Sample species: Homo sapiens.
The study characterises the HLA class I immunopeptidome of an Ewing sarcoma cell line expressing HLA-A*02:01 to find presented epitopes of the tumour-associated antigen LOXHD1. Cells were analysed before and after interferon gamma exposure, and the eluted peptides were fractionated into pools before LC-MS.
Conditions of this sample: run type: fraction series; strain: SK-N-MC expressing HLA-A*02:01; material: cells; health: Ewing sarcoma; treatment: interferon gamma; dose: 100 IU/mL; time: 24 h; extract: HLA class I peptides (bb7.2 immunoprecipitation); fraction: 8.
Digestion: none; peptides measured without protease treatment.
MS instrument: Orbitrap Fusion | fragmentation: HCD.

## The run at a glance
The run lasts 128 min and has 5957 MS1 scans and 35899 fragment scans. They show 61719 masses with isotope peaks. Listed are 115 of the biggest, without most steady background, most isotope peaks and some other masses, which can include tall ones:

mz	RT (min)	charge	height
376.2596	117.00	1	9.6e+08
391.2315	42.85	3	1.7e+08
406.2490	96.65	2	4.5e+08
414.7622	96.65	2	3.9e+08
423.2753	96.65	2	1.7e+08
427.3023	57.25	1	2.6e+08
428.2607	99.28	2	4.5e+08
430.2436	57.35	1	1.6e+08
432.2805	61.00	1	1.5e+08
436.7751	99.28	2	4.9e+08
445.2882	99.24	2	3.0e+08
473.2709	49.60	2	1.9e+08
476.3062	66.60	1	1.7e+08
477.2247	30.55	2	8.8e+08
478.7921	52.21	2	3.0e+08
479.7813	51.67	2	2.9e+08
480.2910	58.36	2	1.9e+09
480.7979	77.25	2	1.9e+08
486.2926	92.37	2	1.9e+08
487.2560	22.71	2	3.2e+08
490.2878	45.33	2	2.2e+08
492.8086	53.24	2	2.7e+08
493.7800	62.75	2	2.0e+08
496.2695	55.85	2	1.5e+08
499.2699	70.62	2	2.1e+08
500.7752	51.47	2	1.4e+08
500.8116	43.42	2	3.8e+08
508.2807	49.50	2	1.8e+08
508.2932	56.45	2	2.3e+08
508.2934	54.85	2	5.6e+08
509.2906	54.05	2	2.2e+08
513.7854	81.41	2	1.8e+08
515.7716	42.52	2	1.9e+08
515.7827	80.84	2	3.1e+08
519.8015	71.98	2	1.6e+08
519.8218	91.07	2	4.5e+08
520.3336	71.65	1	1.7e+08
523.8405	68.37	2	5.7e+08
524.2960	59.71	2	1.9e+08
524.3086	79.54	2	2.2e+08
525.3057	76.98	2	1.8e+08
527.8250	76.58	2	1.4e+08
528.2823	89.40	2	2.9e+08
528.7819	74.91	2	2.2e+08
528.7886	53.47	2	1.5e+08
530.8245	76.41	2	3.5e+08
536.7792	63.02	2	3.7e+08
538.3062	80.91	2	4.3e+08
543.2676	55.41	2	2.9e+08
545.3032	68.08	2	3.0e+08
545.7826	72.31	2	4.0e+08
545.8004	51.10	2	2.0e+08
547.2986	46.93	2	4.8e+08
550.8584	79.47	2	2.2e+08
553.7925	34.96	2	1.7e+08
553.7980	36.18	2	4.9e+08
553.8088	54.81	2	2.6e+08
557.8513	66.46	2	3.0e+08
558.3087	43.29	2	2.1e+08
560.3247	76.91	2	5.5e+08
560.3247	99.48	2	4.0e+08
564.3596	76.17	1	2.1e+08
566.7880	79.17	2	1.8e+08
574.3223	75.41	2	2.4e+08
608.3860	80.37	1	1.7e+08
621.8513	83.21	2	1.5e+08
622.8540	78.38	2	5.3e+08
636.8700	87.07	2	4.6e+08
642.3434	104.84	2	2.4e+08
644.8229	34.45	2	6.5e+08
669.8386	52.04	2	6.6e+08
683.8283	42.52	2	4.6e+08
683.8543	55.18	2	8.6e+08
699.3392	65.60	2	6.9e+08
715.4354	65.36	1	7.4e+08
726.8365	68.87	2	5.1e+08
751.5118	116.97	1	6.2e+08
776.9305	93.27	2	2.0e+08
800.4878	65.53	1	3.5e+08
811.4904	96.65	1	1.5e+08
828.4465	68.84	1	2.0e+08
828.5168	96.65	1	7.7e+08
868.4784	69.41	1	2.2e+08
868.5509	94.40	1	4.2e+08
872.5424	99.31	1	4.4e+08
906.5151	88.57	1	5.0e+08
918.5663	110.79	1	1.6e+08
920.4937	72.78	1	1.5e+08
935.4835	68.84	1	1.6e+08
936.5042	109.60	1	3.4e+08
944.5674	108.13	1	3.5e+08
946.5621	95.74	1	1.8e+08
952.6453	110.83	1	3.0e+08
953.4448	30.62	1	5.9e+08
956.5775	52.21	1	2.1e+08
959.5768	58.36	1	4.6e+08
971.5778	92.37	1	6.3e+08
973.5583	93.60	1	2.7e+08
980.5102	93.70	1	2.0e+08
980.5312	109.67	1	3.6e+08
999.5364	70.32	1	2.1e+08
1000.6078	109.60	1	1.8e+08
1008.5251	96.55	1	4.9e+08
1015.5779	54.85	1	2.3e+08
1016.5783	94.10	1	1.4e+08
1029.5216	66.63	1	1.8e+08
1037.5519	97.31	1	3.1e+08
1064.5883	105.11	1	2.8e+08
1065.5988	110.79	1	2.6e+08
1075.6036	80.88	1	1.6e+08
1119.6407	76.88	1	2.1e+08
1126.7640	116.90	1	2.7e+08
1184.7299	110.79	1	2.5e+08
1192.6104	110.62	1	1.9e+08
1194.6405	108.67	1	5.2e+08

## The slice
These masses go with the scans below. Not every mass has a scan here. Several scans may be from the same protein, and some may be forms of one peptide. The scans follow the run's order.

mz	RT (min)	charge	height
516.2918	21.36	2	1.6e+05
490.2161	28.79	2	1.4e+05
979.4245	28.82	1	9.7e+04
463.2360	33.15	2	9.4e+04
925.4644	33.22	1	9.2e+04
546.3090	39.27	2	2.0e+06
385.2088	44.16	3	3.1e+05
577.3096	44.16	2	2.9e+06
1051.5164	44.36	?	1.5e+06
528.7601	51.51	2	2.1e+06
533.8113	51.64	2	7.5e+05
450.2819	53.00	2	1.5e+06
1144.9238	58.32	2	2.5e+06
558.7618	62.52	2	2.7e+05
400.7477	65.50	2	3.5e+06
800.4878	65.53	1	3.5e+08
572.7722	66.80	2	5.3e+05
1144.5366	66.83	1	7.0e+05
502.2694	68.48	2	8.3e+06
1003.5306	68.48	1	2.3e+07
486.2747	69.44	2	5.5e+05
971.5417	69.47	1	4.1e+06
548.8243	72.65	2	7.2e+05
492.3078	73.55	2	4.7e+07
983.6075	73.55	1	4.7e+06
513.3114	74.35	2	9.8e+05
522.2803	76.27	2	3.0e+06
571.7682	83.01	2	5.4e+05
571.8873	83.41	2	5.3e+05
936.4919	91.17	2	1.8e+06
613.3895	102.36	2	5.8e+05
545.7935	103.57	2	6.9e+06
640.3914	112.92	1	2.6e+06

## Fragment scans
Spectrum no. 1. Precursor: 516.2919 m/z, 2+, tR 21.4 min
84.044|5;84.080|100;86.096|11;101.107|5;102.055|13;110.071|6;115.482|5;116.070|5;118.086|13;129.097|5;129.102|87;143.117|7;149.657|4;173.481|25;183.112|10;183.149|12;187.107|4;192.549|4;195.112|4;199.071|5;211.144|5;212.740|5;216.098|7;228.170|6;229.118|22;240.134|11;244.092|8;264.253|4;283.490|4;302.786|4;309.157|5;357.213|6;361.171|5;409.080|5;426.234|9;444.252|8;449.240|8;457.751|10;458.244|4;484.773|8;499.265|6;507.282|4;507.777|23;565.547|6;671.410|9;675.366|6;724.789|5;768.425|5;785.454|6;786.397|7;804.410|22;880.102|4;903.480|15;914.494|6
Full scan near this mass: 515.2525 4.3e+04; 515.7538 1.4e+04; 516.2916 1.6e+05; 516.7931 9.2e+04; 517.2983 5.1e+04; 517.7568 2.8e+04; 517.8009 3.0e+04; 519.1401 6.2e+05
Peak identities: E-H2O immonium 84.044, K-NH3 immonium 84.080, a1 101.107, E immonium 102.055, y1 118.086, b2-NH3 211.144, b2 228.170, y2-H2O 229.118, b3 357.213, y3 361.171, b8-NH3^2+ 449.240, b8^2+ 457.751, precursor-H2O^2+ 507.282, precursor-NH3^2+ 507.777, b6 671.410, y6 675.366, b7-NH3 768.425, b7 785.454, y7-H2O 786.397, y7 804.410, y8 903.480, b8 914.494
Candidate: KVEKSVNEV 0.99

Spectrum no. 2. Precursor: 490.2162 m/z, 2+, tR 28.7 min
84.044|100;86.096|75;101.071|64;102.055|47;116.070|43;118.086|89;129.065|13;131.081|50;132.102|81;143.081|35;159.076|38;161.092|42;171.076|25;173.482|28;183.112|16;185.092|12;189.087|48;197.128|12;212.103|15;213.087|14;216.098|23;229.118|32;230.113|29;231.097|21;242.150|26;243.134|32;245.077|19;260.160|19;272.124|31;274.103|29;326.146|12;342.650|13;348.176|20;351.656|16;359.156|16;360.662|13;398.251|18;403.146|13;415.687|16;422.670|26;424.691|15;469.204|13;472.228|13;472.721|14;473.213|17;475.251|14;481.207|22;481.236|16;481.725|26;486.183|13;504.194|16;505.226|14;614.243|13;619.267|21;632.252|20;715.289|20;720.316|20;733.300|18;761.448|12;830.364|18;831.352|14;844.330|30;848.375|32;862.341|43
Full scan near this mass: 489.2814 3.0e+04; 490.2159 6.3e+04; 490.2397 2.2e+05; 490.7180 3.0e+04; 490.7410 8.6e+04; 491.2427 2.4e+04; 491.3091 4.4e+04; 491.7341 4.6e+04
Peak identities: E-H2O immonium 84.044, Q immonium 101.071, E immonium 102.055, y1 118.086, a2 131.081, b2 159.076, y2-H2O 229.118, b3 274.103, y3 348.176, int ETQ 359.156, b4 403.146, precursor-H2O^2+ 481.207, b5-H2O 486.183, b5 504.194, b6-H2O 614.243, b6 632.252, b7-H2O 715.289, b7 733.300, b8-H2O 844.330, b8 862.341
Candidate: SADETQTEV 0.99
Probable second peptide in the scan: STTSQNTQL, charge 2, m/z 490.24; its peaks: y1 132.102, b2 189.087, y2 260.160, y4 475.251, b5 505.226, b6 619.267, b7 720.316, b8 848.375

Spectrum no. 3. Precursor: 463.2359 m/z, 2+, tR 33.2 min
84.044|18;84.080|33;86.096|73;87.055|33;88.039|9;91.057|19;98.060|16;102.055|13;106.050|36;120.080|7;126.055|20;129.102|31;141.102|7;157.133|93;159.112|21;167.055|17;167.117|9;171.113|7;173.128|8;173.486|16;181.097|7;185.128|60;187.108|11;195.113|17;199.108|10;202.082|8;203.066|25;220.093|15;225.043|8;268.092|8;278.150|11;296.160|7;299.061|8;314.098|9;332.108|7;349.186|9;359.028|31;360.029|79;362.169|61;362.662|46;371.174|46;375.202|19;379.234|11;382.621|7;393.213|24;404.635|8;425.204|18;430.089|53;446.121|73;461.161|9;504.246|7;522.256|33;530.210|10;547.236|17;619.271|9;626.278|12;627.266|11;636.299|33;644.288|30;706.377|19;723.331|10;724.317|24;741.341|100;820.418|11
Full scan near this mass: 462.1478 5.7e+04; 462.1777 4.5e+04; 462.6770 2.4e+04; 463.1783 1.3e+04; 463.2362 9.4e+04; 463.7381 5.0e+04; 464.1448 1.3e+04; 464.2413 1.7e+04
Peak identities: E-H2O immonium 84.044, L/I immonium 86.096, N immonium 87.055, y1-H2O 88.039, E immonium 102.055, y1 106.050, a2 157.133, b2-H2O 167.117, b2 185.128, y2-H2O 202.082, y2-NH3 203.066, y2 220.093, int PPT-H2O 278.150, int PPT 296.160, y3-NH3 332.108, b4 379.234, int PPPT 393.213, int PPTE 425.204, int PPPTE 522.256, y5-NH3 530.210, y5 547.236, y6-H2O 626.278, y6-NH3 627.266, int PPPTEN 636.299, y6 644.288, b7 706.377, y7-H2O 723.331, y7-NH3 724.317, y7 741.341, b8 820.418
Candidate: ALPPPTENS 0.95

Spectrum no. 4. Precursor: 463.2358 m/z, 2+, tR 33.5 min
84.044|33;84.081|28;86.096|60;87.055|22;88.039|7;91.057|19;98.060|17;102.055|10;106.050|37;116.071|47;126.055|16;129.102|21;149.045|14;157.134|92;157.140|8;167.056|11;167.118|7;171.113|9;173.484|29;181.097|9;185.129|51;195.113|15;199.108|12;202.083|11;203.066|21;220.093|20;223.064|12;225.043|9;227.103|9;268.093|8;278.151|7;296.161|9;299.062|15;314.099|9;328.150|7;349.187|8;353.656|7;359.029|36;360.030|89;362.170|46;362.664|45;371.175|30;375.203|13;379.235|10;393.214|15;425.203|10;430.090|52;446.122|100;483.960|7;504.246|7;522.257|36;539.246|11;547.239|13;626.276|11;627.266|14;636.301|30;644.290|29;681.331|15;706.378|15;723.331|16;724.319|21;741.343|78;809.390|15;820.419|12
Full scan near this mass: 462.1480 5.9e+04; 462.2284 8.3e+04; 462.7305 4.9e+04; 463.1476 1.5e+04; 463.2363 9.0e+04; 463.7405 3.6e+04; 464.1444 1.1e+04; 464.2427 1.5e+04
Same precursor as scan 3 and at about the same time. Recurring here: scan 3's b4, b7, b8, y1, y2, y5, y6 and y7.
Peak identities: E-H2O immonium 84.044, L/I immonium 86.096, N immonium 87.055, y1-H2O 88.039, E immonium 102.055, y1 106.050, a2 157.134, b2-H2O 167.118, b2 185.129, y2-H2O 202.083, y2-NH3 203.066, y2 220.093, int PPT-H2O 278.151, int PPT 296.161, int PTE 328.150, b4 379.235, int PPPT 393.214, int PPTE 425.203, int PPPTE 522.257, int PPTEN 539.246, y5 547.239, y6-H2O 626.276, y6-NH3 627.266, int PPPTEN 636.301, y6 644.290, b7 706.378, y7-H2O 723.331, y7-NH3 724.319, y7 741.343, b8 820.419
Candidate: ALPPPTENS 0.90

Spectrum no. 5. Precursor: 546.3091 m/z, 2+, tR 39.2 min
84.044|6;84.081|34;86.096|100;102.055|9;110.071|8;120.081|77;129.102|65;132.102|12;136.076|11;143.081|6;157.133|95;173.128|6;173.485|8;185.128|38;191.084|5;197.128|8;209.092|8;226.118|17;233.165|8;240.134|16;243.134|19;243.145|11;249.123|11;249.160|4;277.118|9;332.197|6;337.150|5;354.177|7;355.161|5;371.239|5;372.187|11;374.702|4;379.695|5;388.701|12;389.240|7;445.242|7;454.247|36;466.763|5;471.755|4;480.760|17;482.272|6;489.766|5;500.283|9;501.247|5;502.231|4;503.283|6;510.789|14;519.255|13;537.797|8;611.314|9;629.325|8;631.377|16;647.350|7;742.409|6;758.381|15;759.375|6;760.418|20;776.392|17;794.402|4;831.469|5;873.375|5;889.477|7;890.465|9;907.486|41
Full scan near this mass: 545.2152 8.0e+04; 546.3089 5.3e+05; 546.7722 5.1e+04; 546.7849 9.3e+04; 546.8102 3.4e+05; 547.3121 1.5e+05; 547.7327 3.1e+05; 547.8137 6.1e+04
Peak identities: E-H2O immonium 84.044, K-NH3 immonium 84.081, L/I immonium 86.096, E immonium 102.055, F immonium 120.081, y1 132.102, a2 157.133, b2 185.128, y2-H2O 243.134, int KN 243.145, int FE-CO 249.123, int FE 277.118, b3 332.197, int EKN-H2O 354.177, int KNK 371.239, int EKN 372.187, y3 389.240, y7-H2O^2+ 445.242, y7^2+ 454.247, b8-H2O^2+ 471.755, b8^2+ 480.760, int EKNK 500.283, y4 503.283, y8^2+ 510.789, int FEKN 519.255, precursor-NH3^2+ 537.797, y5 631.377, y6-H2O 742.409, y6 760.418, b7 831.469, y7-H2O 889.477, y7-NH3 890.465, y7 907.486
Candidate: ALFEKNKEL 0.99

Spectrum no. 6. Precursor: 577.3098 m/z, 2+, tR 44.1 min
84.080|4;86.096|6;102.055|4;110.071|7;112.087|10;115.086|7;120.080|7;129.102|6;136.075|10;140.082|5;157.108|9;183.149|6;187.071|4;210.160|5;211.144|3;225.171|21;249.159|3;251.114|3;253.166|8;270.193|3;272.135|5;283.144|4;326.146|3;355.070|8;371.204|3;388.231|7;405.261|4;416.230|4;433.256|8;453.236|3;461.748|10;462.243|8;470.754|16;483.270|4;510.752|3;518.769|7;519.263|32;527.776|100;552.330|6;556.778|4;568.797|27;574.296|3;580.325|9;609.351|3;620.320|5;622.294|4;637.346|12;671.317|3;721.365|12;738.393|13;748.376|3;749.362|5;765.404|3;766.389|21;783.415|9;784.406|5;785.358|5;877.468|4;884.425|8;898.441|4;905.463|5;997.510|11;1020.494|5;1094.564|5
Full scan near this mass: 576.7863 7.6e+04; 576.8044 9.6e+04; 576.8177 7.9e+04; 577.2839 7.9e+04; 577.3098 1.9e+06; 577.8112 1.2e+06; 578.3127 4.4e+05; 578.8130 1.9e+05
Peak identities: L/I immonium 86.096, E immonium 102.055, R-NH3 immonium 112.087, F immonium 120.080, Y immonium 136.075, b2-NH3 253.166, b2 270.193, y3-NH3 371.204, y3 388.231, a3 405.261, b3-NH3 416.230, b3 433.256, b7-NH3^2+ 453.236, b7^2+ 461.748, b8^2+ 518.769, a4 552.330, precursor-NH3^2+ 568.797, y5 574.296, b4 580.325, a5 609.351, b5-NH3 620.320, b5 637.346, y6 721.365, a6 738.393, b6-H2O 748.376, b6-NH3 749.362, b6 766.389, y7 884.425, b7-NH3 905.463, y8 997.510
Candidate: RLYFGERNV 0.99

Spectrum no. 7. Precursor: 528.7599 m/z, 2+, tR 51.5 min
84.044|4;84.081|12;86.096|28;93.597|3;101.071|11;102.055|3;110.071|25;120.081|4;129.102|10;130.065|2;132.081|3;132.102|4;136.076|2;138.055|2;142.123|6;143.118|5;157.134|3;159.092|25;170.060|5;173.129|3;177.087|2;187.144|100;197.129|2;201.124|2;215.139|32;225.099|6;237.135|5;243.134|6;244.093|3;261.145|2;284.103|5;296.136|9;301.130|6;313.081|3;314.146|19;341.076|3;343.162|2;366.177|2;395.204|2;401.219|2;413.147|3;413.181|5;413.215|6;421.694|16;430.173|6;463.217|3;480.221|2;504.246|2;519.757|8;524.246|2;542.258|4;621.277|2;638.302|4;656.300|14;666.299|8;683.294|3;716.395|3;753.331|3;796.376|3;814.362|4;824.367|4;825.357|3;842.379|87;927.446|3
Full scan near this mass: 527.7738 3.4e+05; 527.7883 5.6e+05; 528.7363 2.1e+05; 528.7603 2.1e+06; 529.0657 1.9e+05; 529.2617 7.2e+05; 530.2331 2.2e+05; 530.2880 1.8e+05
Peak identities: E-H2O immonium 84.044, L/I immonium 86.096, E immonium 102.055, H immonium 110.071, W immonium 159.092, y2 177.087, a2 187.144, b2-H2O 197.129, b2 215.139, int HS 225.099, int VH 237.135, int NE 244.093, y3-H2O 296.136, int WN 301.130, y3 314.146, int NEV 343.162, int EVH 366.177, y4-H2O 395.204, b3 401.219, y7-NH3^2+ 413.181, y4 413.215, y7^2+ 421.694, int WNE 430.173, int NEVH 480.221, precursor-H2O^2+ 519.757, y5-H2O 524.246, y5 542.258, y6 656.300, y7-H2O 824.367, y7-NH3 825.357, y7 842.379
Candidate: TIWNEVHSA 0.99

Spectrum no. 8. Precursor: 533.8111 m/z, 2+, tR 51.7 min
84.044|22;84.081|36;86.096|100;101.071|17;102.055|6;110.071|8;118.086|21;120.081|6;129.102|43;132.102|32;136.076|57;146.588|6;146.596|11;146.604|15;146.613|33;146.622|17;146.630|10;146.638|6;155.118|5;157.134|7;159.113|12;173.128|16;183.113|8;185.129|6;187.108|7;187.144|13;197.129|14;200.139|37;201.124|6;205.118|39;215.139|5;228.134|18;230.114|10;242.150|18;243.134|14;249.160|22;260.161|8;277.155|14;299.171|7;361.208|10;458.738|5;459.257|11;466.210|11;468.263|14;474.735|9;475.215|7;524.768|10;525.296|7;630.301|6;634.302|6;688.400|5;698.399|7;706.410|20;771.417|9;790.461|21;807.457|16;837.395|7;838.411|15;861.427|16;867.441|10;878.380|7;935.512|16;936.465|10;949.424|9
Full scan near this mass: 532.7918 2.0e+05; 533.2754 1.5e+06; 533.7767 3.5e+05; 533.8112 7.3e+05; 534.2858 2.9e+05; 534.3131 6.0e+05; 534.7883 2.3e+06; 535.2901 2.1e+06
Peak identities: Q-NH3 immonium 84.044, K-NH3 immonium 84.081, L/I immonium 86.096, Q immonium 101.071, y1 132.102, Y immonium 136.076, y2-H2O 242.150, y2-NH3 243.134, a2 249.160, y2 260.161, b2 277.155, y3 361.208, b8-H2O^2+ 459.257, b8^2+ 468.263, precursor-NH3^2+ 525.296, b6-H2O 688.400, b6 706.410, y7 790.461, b7 807.457, b8 935.512
Candidate: YLKSTITQI 0.98

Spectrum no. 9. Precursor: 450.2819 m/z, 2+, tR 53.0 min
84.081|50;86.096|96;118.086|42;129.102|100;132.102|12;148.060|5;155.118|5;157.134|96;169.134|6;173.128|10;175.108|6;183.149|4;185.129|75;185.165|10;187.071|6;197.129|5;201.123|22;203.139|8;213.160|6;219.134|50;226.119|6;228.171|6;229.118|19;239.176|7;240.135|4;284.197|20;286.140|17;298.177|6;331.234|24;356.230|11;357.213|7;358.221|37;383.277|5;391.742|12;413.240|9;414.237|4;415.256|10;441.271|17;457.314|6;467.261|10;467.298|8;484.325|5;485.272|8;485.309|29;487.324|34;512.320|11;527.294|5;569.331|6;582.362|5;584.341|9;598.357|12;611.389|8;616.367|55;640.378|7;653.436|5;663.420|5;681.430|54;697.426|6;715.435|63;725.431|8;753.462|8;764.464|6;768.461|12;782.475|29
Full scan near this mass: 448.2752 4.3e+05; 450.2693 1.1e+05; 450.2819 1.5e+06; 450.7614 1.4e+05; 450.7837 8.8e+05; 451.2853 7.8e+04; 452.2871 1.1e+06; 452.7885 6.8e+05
Peak identities: K-NH3 immonium 84.081, L/I immonium 86.096, y1 132.102, a2 157.134, b2 185.129, int LV-CO 185.165, int EG 187.071, int VE-CO 201.123, y2 203.139, int LV 213.160, int VK 228.171, int VE 229.118, b3 284.197, int VEG 286.140, y3 331.234, int GVKA 356.230, y7^2+ 358.221, b4 413.240, int EGVK 414.237, y5 487.324, b6 569.331, y6-H2O 598.357, y6 616.367, b7 697.426, y7 715.435, b8 768.461
Candidate: ALVEGVKAI 0.99
Probable second peptide in the scan: KLGSVPVTV, charge 2, m/z 450.28; its peaks: y1 118.086, y2 219.134, y4 415.256, b5 485.309, b6 582.362, b7 681.430, b8 782.475

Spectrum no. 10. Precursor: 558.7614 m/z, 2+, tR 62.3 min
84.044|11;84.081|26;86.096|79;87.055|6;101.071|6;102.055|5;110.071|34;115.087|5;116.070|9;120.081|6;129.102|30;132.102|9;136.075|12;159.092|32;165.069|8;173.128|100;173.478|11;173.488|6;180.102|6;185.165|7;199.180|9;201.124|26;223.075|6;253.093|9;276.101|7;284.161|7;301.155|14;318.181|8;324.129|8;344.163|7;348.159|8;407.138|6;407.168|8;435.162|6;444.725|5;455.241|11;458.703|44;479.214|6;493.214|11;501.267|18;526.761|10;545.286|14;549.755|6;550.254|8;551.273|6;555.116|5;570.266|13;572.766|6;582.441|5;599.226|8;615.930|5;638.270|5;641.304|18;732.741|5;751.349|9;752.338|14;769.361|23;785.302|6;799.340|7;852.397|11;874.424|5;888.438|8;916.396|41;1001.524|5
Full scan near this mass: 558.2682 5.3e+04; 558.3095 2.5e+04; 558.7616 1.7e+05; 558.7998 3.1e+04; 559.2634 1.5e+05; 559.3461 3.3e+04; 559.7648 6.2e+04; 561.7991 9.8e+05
Peak identities: Q-NH3 immonium 84.044, L/I immonium 86.096, Q immonium 101.071, H immonium 110.071, y1 132.102, W immonium 159.092, a2 173.128, b2 201.124, int DH 253.093, int M(ox)Q 276.101, b3-CH4SO 284.161, y2 318.181, int ADH 324.129, b3 348.159, y3 455.241, y7^2+ 458.703, b8^2+ 493.214, precursor-CH4SO^2+ 526.761, precursor-H2O^2+ 549.755, precursor-H2O^2+ iso1 550.254, y4 570.266, y5 641.304, y6-H2O 751.349, y6-NH3 752.338, y6 769.361, b7 799.340, y7-CH4SO 852.397, y7 916.396
Candidate: SLM(ox)QADHWL 0.99

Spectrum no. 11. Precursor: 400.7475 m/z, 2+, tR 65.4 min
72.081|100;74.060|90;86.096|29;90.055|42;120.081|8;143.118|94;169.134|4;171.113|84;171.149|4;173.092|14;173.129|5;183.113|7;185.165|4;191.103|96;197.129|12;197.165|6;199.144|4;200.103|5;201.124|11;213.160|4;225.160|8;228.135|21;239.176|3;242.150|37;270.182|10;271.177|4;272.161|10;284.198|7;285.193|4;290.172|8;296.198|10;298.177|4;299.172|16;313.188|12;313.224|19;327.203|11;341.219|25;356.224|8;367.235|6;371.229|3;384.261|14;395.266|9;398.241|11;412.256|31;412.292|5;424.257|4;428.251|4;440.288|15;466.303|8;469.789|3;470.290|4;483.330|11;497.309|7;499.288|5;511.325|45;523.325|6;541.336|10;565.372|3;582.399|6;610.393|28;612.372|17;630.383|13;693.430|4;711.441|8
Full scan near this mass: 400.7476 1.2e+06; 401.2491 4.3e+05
Peak identities: V immonium 72.081, T immonium 74.060, L/I immonium 86.096, y1 90.055, a2 143.118, b2 171.113, int VV-CO 171.149, y2-H2O 173.092, int VT-CO 173.129, int VT-H2O 183.113, int VL-CO 185.165, y2 191.103, int VV 199.144, int VT 201.124, int VL 213.160, int GAV 228.135, int LGA 242.150, int VLG 270.182, y3-H2O 272.161, b3 284.198, y3 290.172, a4 313.224, int GAVV 327.203, b4 341.219, y4-H2O 371.229, a5 384.261, b5 412.256, a6 483.330, y6-H2O 499.288, b6 511.325, a7 582.399, b7 610.393, y7-H2O 612.372, y7 630.383, b8-H2O 693.430, b8 711.441
Candidate: AVLGAVVTA 0.99

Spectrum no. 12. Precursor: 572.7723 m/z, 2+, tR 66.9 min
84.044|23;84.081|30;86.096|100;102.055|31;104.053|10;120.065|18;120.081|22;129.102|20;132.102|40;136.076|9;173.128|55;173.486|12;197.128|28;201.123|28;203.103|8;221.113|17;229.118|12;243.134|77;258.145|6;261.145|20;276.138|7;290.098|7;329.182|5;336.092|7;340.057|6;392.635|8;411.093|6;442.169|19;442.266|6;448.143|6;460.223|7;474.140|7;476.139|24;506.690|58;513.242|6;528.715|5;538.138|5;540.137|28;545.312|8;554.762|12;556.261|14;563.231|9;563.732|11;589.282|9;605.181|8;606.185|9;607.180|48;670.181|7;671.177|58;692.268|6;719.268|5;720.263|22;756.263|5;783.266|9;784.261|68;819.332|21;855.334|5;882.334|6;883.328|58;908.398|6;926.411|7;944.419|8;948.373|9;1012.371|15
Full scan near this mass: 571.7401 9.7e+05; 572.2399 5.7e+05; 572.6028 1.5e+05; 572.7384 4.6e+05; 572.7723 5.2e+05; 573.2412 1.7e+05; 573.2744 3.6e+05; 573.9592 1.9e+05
Peak identities: L/I immonium 86.096, y1-H2O 102.055, y1 120.065, F immonium 120.081, a2 173.128, b2 201.123, y2-H2O 203.103, y2 221.113, int SSD 290.098, y5 556.261, b6 589.282, y9-H2O 926.411, y9 944.419
Candidate: SISSDVSTFTT 0.90

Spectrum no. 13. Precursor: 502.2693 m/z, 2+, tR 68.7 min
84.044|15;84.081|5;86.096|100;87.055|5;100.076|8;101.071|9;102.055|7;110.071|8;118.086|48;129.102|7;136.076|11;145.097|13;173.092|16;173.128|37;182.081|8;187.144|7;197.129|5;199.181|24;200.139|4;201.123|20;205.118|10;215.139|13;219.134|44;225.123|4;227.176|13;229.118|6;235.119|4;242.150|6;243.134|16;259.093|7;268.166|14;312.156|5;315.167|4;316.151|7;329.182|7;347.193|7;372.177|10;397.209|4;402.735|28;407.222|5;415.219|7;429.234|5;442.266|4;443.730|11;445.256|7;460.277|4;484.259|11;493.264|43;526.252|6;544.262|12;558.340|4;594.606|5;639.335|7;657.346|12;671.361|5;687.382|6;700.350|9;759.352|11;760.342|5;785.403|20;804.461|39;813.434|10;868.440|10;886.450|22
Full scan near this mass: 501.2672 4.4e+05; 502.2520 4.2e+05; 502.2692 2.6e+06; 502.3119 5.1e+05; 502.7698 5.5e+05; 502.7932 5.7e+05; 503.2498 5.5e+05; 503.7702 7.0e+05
Peak identities: E-H2O immonium 84.044, L/I immonium 86.096, y1-H2O 100.076, Q immonium 101.071, E immonium 102.055, y1 118.086, a2 145.097, b2 173.092, int TL-CO 187.144, int TL-H2O 197.129, y2-H2O 201.123, int TL 215.139, y2 219.134, int LE-H2O 225.123, int LQ 242.150, int LE 243.134, int EE 259.093, b3-H2O 268.166, y3-H2O 329.182, y3 347.193, int LEE 372.177, b4-H2O 397.209, b4 415.219, y4-H2O 442.266, y4 460.277, precursor-H2O^2+ 493.264, b5-H2O 526.252, b5 544.262, b6-H2O 639.335, b6 657.346, y6-H2O 700.350, b7 785.403, y7-H2O 813.434, b8-H2O 868.440, b8 886.450
Candidate: ATLEELQTV 0.99

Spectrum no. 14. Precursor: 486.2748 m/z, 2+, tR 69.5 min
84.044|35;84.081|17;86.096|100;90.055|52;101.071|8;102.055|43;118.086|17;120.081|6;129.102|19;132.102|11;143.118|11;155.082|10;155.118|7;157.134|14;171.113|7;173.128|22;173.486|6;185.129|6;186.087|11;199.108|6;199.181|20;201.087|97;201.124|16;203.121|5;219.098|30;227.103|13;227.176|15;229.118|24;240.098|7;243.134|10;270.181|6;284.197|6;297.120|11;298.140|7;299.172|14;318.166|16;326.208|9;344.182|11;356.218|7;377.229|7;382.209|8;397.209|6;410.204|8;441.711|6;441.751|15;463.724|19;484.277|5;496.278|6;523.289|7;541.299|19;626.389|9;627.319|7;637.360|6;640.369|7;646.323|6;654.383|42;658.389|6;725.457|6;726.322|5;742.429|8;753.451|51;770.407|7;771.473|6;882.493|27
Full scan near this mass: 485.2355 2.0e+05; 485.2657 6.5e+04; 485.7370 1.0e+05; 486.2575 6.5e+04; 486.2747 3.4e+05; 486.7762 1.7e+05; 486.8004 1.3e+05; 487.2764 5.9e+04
Peak identities: E-H2O immonium 84.044, L/I immonium 86.096, y1 90.055, Q immonium 101.071, E immonium 102.055, int GL-CO 143.118, int GL 171.113, int QG 186.087, a2 199.181, y2-H2O 201.087, int VE-CO 201.124, y2 219.098, b2 227.176, int VE 229.118, int LE 243.134, int GLV 270.181, int QGL 299.172, y3 318.166, b3 356.218, b4 484.277, b5-H2O 523.289, b5 541.299, a6 626.389, b6-NH3 637.360, b6 654.383, a7 725.457, b7 753.451, b8 882.493
Candidate: LLEQGLVEA 0.99

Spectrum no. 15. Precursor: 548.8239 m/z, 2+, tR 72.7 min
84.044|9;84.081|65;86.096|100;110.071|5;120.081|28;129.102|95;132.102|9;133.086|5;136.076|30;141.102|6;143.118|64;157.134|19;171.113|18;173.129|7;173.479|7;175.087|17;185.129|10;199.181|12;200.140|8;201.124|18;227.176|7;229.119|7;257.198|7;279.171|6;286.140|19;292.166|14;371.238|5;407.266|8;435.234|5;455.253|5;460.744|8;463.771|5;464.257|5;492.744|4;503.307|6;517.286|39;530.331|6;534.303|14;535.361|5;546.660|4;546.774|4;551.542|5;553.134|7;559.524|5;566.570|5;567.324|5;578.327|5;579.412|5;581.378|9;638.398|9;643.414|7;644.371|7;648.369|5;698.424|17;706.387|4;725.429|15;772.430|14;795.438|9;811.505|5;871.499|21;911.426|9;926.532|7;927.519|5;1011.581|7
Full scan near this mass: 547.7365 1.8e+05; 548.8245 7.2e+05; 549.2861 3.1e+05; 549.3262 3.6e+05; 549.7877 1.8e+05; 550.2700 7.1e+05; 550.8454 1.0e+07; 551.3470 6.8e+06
Peak identities: K-NH3 immonium 84.081, L/I immonium 86.096, F immonium 120.081, y1 132.102, Y immonium 136.076, a2 143.118, b2 171.113, y2 279.171, b3 286.140, y3 407.266, y7^2+ 463.771, y4 535.361, y5 698.424, y6 811.505, y7 926.532
Candidate: GLDIYKKFL 0.99

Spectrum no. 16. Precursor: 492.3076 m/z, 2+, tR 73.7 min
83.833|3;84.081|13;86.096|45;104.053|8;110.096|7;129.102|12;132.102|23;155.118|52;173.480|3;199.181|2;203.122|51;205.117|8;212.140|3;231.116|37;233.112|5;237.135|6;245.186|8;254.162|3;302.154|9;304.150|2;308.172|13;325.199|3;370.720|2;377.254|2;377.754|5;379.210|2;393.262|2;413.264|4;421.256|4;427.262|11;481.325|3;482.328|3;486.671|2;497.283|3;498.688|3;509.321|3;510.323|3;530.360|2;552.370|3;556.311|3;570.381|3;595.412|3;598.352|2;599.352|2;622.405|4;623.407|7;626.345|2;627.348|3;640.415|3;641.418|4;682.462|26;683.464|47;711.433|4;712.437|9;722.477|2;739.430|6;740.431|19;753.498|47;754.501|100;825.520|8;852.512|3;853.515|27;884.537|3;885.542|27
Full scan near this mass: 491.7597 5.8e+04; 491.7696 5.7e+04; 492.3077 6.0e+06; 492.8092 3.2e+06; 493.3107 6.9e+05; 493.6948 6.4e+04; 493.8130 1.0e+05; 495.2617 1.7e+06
Peak identities: L/I immonium 86.096, M immonium 104.053, y1 132.102, a2 203.122, b2 231.116, y2 245.186, b3 302.154, int APR 325.199, y7^2+ 377.254, a6 598.352, b6 626.345, y6 682.462, a7 711.433, b7 739.430, y7 753.498, b8 852.512, y8 884.537
Candidate: VMAPRALLL 0.99

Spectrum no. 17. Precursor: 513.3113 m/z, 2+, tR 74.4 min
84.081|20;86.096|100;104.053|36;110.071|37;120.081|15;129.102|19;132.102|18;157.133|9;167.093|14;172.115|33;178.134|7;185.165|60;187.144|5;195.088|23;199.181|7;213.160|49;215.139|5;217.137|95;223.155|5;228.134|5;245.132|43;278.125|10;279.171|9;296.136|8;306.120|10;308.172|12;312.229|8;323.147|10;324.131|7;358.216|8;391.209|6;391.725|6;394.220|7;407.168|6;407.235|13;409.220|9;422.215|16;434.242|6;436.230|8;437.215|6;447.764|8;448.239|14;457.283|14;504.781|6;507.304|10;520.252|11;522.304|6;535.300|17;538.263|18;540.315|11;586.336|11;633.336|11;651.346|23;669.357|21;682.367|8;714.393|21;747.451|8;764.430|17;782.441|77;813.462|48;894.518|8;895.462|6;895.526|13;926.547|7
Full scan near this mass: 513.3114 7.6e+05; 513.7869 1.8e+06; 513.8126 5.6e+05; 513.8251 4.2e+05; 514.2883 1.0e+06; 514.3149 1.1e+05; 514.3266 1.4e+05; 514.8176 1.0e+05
Peak identities: L/I immonium 86.096, H immonium 110.071, F immonium 120.081, y1 132.102, a2 185.165, b2 213.160, y2 279.171, int GHI 308.172, b3 312.229, int QGH 323.147, y7^2+ 407.235, int VQGH 422.215, int QGHI 436.230, b8^2+ 447.764, y5 586.336, y6 714.393, b7 747.451, y7 813.462, b8 894.518, y8 926.547
Candidate: VLVQGHIFL 0.99

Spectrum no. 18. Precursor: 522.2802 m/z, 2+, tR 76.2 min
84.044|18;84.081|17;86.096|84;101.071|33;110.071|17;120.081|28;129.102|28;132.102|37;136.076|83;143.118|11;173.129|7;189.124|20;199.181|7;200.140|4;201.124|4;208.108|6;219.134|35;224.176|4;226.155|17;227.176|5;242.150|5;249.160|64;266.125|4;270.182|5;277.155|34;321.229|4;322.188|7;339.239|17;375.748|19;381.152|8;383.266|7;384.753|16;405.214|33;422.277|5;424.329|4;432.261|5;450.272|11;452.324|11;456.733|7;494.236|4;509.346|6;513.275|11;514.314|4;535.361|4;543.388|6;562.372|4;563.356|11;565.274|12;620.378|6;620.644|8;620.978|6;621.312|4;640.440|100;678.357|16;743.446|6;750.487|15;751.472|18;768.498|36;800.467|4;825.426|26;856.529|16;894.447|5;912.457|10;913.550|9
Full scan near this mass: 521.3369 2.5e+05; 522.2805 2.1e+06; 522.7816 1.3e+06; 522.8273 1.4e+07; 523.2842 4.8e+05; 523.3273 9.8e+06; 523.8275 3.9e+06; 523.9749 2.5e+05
Peak identities: Q-NH3 immonium 84.044, L/I immonium 86.096, Q immonium 101.071, H immonium 110.071, F immonium 120.081, y1 132.102, y2-H2O 201.124, y2 219.134, b3 322.188, int HQD 381.152, b8^2+ 456.733, int LHQD 494.236, precursor-H2O^2+ 513.275, b5 565.274, b6 678.357, b7 825.426, b8-H2O 894.447, b8 912.457
Candidate: ALHQDLFSL 0.90

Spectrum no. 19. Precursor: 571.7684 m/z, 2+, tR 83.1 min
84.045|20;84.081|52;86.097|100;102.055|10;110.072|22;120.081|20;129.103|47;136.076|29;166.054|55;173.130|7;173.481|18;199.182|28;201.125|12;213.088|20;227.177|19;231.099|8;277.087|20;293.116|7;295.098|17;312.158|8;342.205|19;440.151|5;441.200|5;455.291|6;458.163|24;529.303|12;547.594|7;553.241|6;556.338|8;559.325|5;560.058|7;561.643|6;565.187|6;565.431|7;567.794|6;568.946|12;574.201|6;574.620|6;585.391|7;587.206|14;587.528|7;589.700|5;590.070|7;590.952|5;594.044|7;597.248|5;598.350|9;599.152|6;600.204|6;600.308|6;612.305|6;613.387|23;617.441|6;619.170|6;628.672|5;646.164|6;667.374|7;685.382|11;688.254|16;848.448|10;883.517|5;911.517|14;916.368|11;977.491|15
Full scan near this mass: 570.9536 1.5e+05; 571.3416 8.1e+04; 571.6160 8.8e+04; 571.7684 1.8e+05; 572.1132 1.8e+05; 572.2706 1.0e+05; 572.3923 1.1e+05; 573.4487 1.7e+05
Peak identities: E-H2O immonium 84.045, L/I immonium 86.097, E immonium 102.055, Y immonium 136.076, y1 166.054, a2 199.182, b2 227.177, y2-CH4SO 231.099, y2-H2O 277.087, int EY 293.116, y2 295.098, b3 342.205, y3-H2O 440.151, b4 455.291, y3 458.163, b5 556.338, y4 587.206, b6-H2O 667.374, b6 685.382, y5 688.254, b7 848.448, y7 916.368, b8 977.491
Candidate: LLDLTEYEM(ox) 0.99

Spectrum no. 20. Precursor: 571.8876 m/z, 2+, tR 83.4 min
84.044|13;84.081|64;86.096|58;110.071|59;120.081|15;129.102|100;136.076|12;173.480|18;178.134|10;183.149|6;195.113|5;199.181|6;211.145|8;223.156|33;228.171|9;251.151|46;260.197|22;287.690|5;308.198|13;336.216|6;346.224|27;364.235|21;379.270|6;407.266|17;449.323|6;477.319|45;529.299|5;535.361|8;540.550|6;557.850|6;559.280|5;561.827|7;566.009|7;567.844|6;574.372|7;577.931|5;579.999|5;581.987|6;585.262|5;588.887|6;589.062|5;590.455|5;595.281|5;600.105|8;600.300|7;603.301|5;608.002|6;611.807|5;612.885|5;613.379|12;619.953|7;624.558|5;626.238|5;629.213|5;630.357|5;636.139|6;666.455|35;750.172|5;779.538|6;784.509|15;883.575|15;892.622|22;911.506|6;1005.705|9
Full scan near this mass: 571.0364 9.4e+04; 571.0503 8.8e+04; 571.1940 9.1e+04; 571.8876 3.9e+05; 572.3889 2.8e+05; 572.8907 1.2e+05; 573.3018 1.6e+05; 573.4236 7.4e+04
Peak identities: K-NH3 immonium 84.081, L/I immonium 86.096, H immonium 110.071, int LP-CO 183.149, int PP 195.113, int LP 211.145, a2 223.156, int VK 228.171, b2 251.151, y2 260.197, b5^2+ 287.690, int LPP 308.198, b6^2+ 336.216, b3-H2O 346.224, b3 364.235, int PPIV 407.266, a4 449.323, b4 477.319, int PPIVK 535.361, b5 574.372, y6 666.455, y7 779.538, b7 784.509, b8 883.575, y8 892.622, y9 1005.705
Candidate: HLLLPPIVKL 0.99

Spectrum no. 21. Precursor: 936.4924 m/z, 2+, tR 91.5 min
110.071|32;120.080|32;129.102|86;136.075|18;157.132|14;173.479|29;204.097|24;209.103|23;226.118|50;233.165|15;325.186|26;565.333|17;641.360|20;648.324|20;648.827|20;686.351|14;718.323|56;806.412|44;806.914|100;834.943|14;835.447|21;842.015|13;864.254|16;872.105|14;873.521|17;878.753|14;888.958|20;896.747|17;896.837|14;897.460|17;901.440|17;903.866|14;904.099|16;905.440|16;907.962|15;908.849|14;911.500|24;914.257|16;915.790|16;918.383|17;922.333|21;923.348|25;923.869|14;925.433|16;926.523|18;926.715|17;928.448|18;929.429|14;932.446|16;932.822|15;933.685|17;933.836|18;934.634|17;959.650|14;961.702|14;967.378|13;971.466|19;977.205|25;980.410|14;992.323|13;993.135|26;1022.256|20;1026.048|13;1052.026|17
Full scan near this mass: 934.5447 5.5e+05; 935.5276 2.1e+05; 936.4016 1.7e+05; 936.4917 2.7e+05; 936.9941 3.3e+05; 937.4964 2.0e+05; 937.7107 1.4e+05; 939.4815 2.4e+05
Peak identities: none made
Candidate: not identified

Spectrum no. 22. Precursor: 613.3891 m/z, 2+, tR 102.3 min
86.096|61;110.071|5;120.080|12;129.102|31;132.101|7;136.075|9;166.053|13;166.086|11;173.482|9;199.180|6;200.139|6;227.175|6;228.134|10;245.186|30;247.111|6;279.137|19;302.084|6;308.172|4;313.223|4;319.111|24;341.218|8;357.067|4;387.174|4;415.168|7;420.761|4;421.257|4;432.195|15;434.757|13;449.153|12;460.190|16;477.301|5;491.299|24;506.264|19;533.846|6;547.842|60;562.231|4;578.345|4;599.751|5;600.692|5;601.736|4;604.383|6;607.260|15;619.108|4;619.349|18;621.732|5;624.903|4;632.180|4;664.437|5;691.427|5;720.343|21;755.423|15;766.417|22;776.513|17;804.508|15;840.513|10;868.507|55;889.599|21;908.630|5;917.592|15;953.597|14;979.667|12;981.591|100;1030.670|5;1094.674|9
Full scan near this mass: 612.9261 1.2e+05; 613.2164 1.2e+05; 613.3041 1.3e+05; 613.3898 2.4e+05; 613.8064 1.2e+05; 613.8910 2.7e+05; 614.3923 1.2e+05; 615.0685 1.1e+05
Compared with scan 16, this peptide measures about 242.16 Da heavier. Recurring here: scan 16's y1 and y2. Shifted by that mass: that scan's b6 to 868.507 (b8 here), b7 to 981.591 (b9 here), b8 to 1094.674 (b10 here).
Peak identities: L/I immonium 86.096, y1 132.101, y2-H2O 227.175, y2 245.186, b2 247.111, b8^2+ 434.757, b9^2+ 491.299, b10^2+ 547.842, b6-CH4SO 578.345, precursor-H2O^2+ 604.383, b7-CH4SO 691.427, b7 755.423, b8-CH4SO 804.508, a8 840.513, b8 868.507, y8 908.630, b9-CH4SO 917.592, a9 953.597, y9 979.667, b9 981.591, b10-CH4SO 1030.670, b10 1094.674
Candidate: VM(ox)APRALLLLL 0.99

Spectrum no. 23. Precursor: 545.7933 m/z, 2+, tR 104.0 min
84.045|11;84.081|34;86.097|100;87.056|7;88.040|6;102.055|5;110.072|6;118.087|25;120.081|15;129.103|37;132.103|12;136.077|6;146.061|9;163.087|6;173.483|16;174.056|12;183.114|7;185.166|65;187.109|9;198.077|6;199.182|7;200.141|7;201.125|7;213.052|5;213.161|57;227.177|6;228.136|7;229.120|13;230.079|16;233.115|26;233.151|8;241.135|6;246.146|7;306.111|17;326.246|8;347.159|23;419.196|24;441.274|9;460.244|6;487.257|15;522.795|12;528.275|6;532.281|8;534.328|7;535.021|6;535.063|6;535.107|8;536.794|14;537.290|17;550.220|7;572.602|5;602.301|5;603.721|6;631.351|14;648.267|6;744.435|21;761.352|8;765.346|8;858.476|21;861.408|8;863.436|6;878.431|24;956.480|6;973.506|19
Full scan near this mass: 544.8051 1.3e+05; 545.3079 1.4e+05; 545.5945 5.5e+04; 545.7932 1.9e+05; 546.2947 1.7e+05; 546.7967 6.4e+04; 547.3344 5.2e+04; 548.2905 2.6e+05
Peak identities: L/I immonium 86.097, N immonium 87.056, D immonium 88.040, y1 118.087, F immonium 120.081, a2 185.166, int NI-CO 200.141, int ID-CO 201.125, b2 213.161, int NI 228.136, int ID 229.120, y2 233.115, int GFDV 419.196, y4 460.244, b5 532.281, precursor-H2O^2+ 536.794, b6 631.351, b8 858.476, y8-NH3 861.408, y8 878.431, b9-NH3 956.480, b9 973.506
Candidate: VLGFDVNIDV 0.80; VLGFDVINDV 0.05; other 0.15

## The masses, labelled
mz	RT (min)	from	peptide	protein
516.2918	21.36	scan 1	KVEKSVNEV	HSPH1
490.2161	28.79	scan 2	SADETQTEV	NSD2
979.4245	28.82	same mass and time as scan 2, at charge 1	SADETQTEV	NSD2
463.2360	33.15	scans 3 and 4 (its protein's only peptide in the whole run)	ALPPPTENS	OSMR (rests on one peptide)
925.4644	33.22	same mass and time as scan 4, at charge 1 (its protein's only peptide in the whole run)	ALPPPTENS	OSMR (rests on one peptide)
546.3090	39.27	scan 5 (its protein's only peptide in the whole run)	ALFEKNKEL	CCDC102A (rests on one peptide)
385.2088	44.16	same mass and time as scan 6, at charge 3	RLYFGERNV	MTOR
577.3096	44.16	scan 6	RLYFGERNV	MTOR
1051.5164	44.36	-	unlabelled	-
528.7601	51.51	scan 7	TIWNEVHSA	HDAC4
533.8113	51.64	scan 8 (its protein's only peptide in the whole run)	YLKSTITQI	SLCO1C1 (rests on one peptide)
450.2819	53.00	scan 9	ALVEGVKAI	MTOR
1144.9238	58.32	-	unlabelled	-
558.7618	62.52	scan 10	SLM(ox)QADHWL	THTPA
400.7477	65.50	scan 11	AVLGAVVTA	HLA-C
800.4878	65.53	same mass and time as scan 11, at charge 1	AVLGAVVTA	HLA-C
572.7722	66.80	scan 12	SISSDVSTFTT	PICALM
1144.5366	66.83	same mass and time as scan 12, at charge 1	SISSDVSTFTT	PICALM
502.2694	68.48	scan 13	ATLEELQTV	HDAC4
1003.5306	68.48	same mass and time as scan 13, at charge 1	ATLEELQTV	HDAC4
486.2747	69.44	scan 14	LLEQGLVEA	NSD2
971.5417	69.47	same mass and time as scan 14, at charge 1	LLEQGLVEA	NSD2
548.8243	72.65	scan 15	GLDIYKKFL	PICALM
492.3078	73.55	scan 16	VMAPRALLL	HLA-C
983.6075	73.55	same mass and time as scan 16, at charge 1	VMAPRALLL	HLA-C
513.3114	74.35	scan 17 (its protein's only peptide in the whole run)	VLVQGHIFL	PIGA (rests on one peptide)
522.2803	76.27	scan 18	ALHQDLFSL	MTOR
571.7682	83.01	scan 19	LLDLTEYEM(ox)	MALT1
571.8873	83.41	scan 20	HLLLPPIVKL	MTOR
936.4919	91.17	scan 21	unlabelled	-
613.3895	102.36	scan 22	VM(ox)APRALLLLL	HLA-C
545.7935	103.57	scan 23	VLGFDVNIDV (uncertain)	BAZ2B, if the peptide is right
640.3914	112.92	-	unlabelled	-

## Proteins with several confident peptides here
- Scans 2 and 14: 2 peptides of Histone-lysine N-methyltransferase NSD2 (NSD2, O96028). These scans cover residues 178-186 and 643-651 of its 1365 residues.
- Scans 6, 9, 18 and 20: 4 peptides of Serine/threonine-protein kinase mTOR (MTOR, P42345). These scans cover residues 1112-1121, 1551-1559, 1922-1930 and 2036-2044 of its 2549 residues.
- Scans 7 and 13: 2 peptides of Histone deacetylase 4 (HDAC4, P56524). These scans cover residues 706-714 and 760-768 of its 1084 residues.
- Scans 11, 16 and 22: 3 peptides of HLA class I histocompatibility antigen, C alpha chain (HLA-C, P10321). These scans cover residues 3-13 and 322-330 of its 366 residues.
- Scans 12 and 15: 2 peptides of Phosphatidylinositol-binding clathrin assembly protein (PICALM, Q13492). These scans cover residues 233-241 and 450-460 of its 652 residues.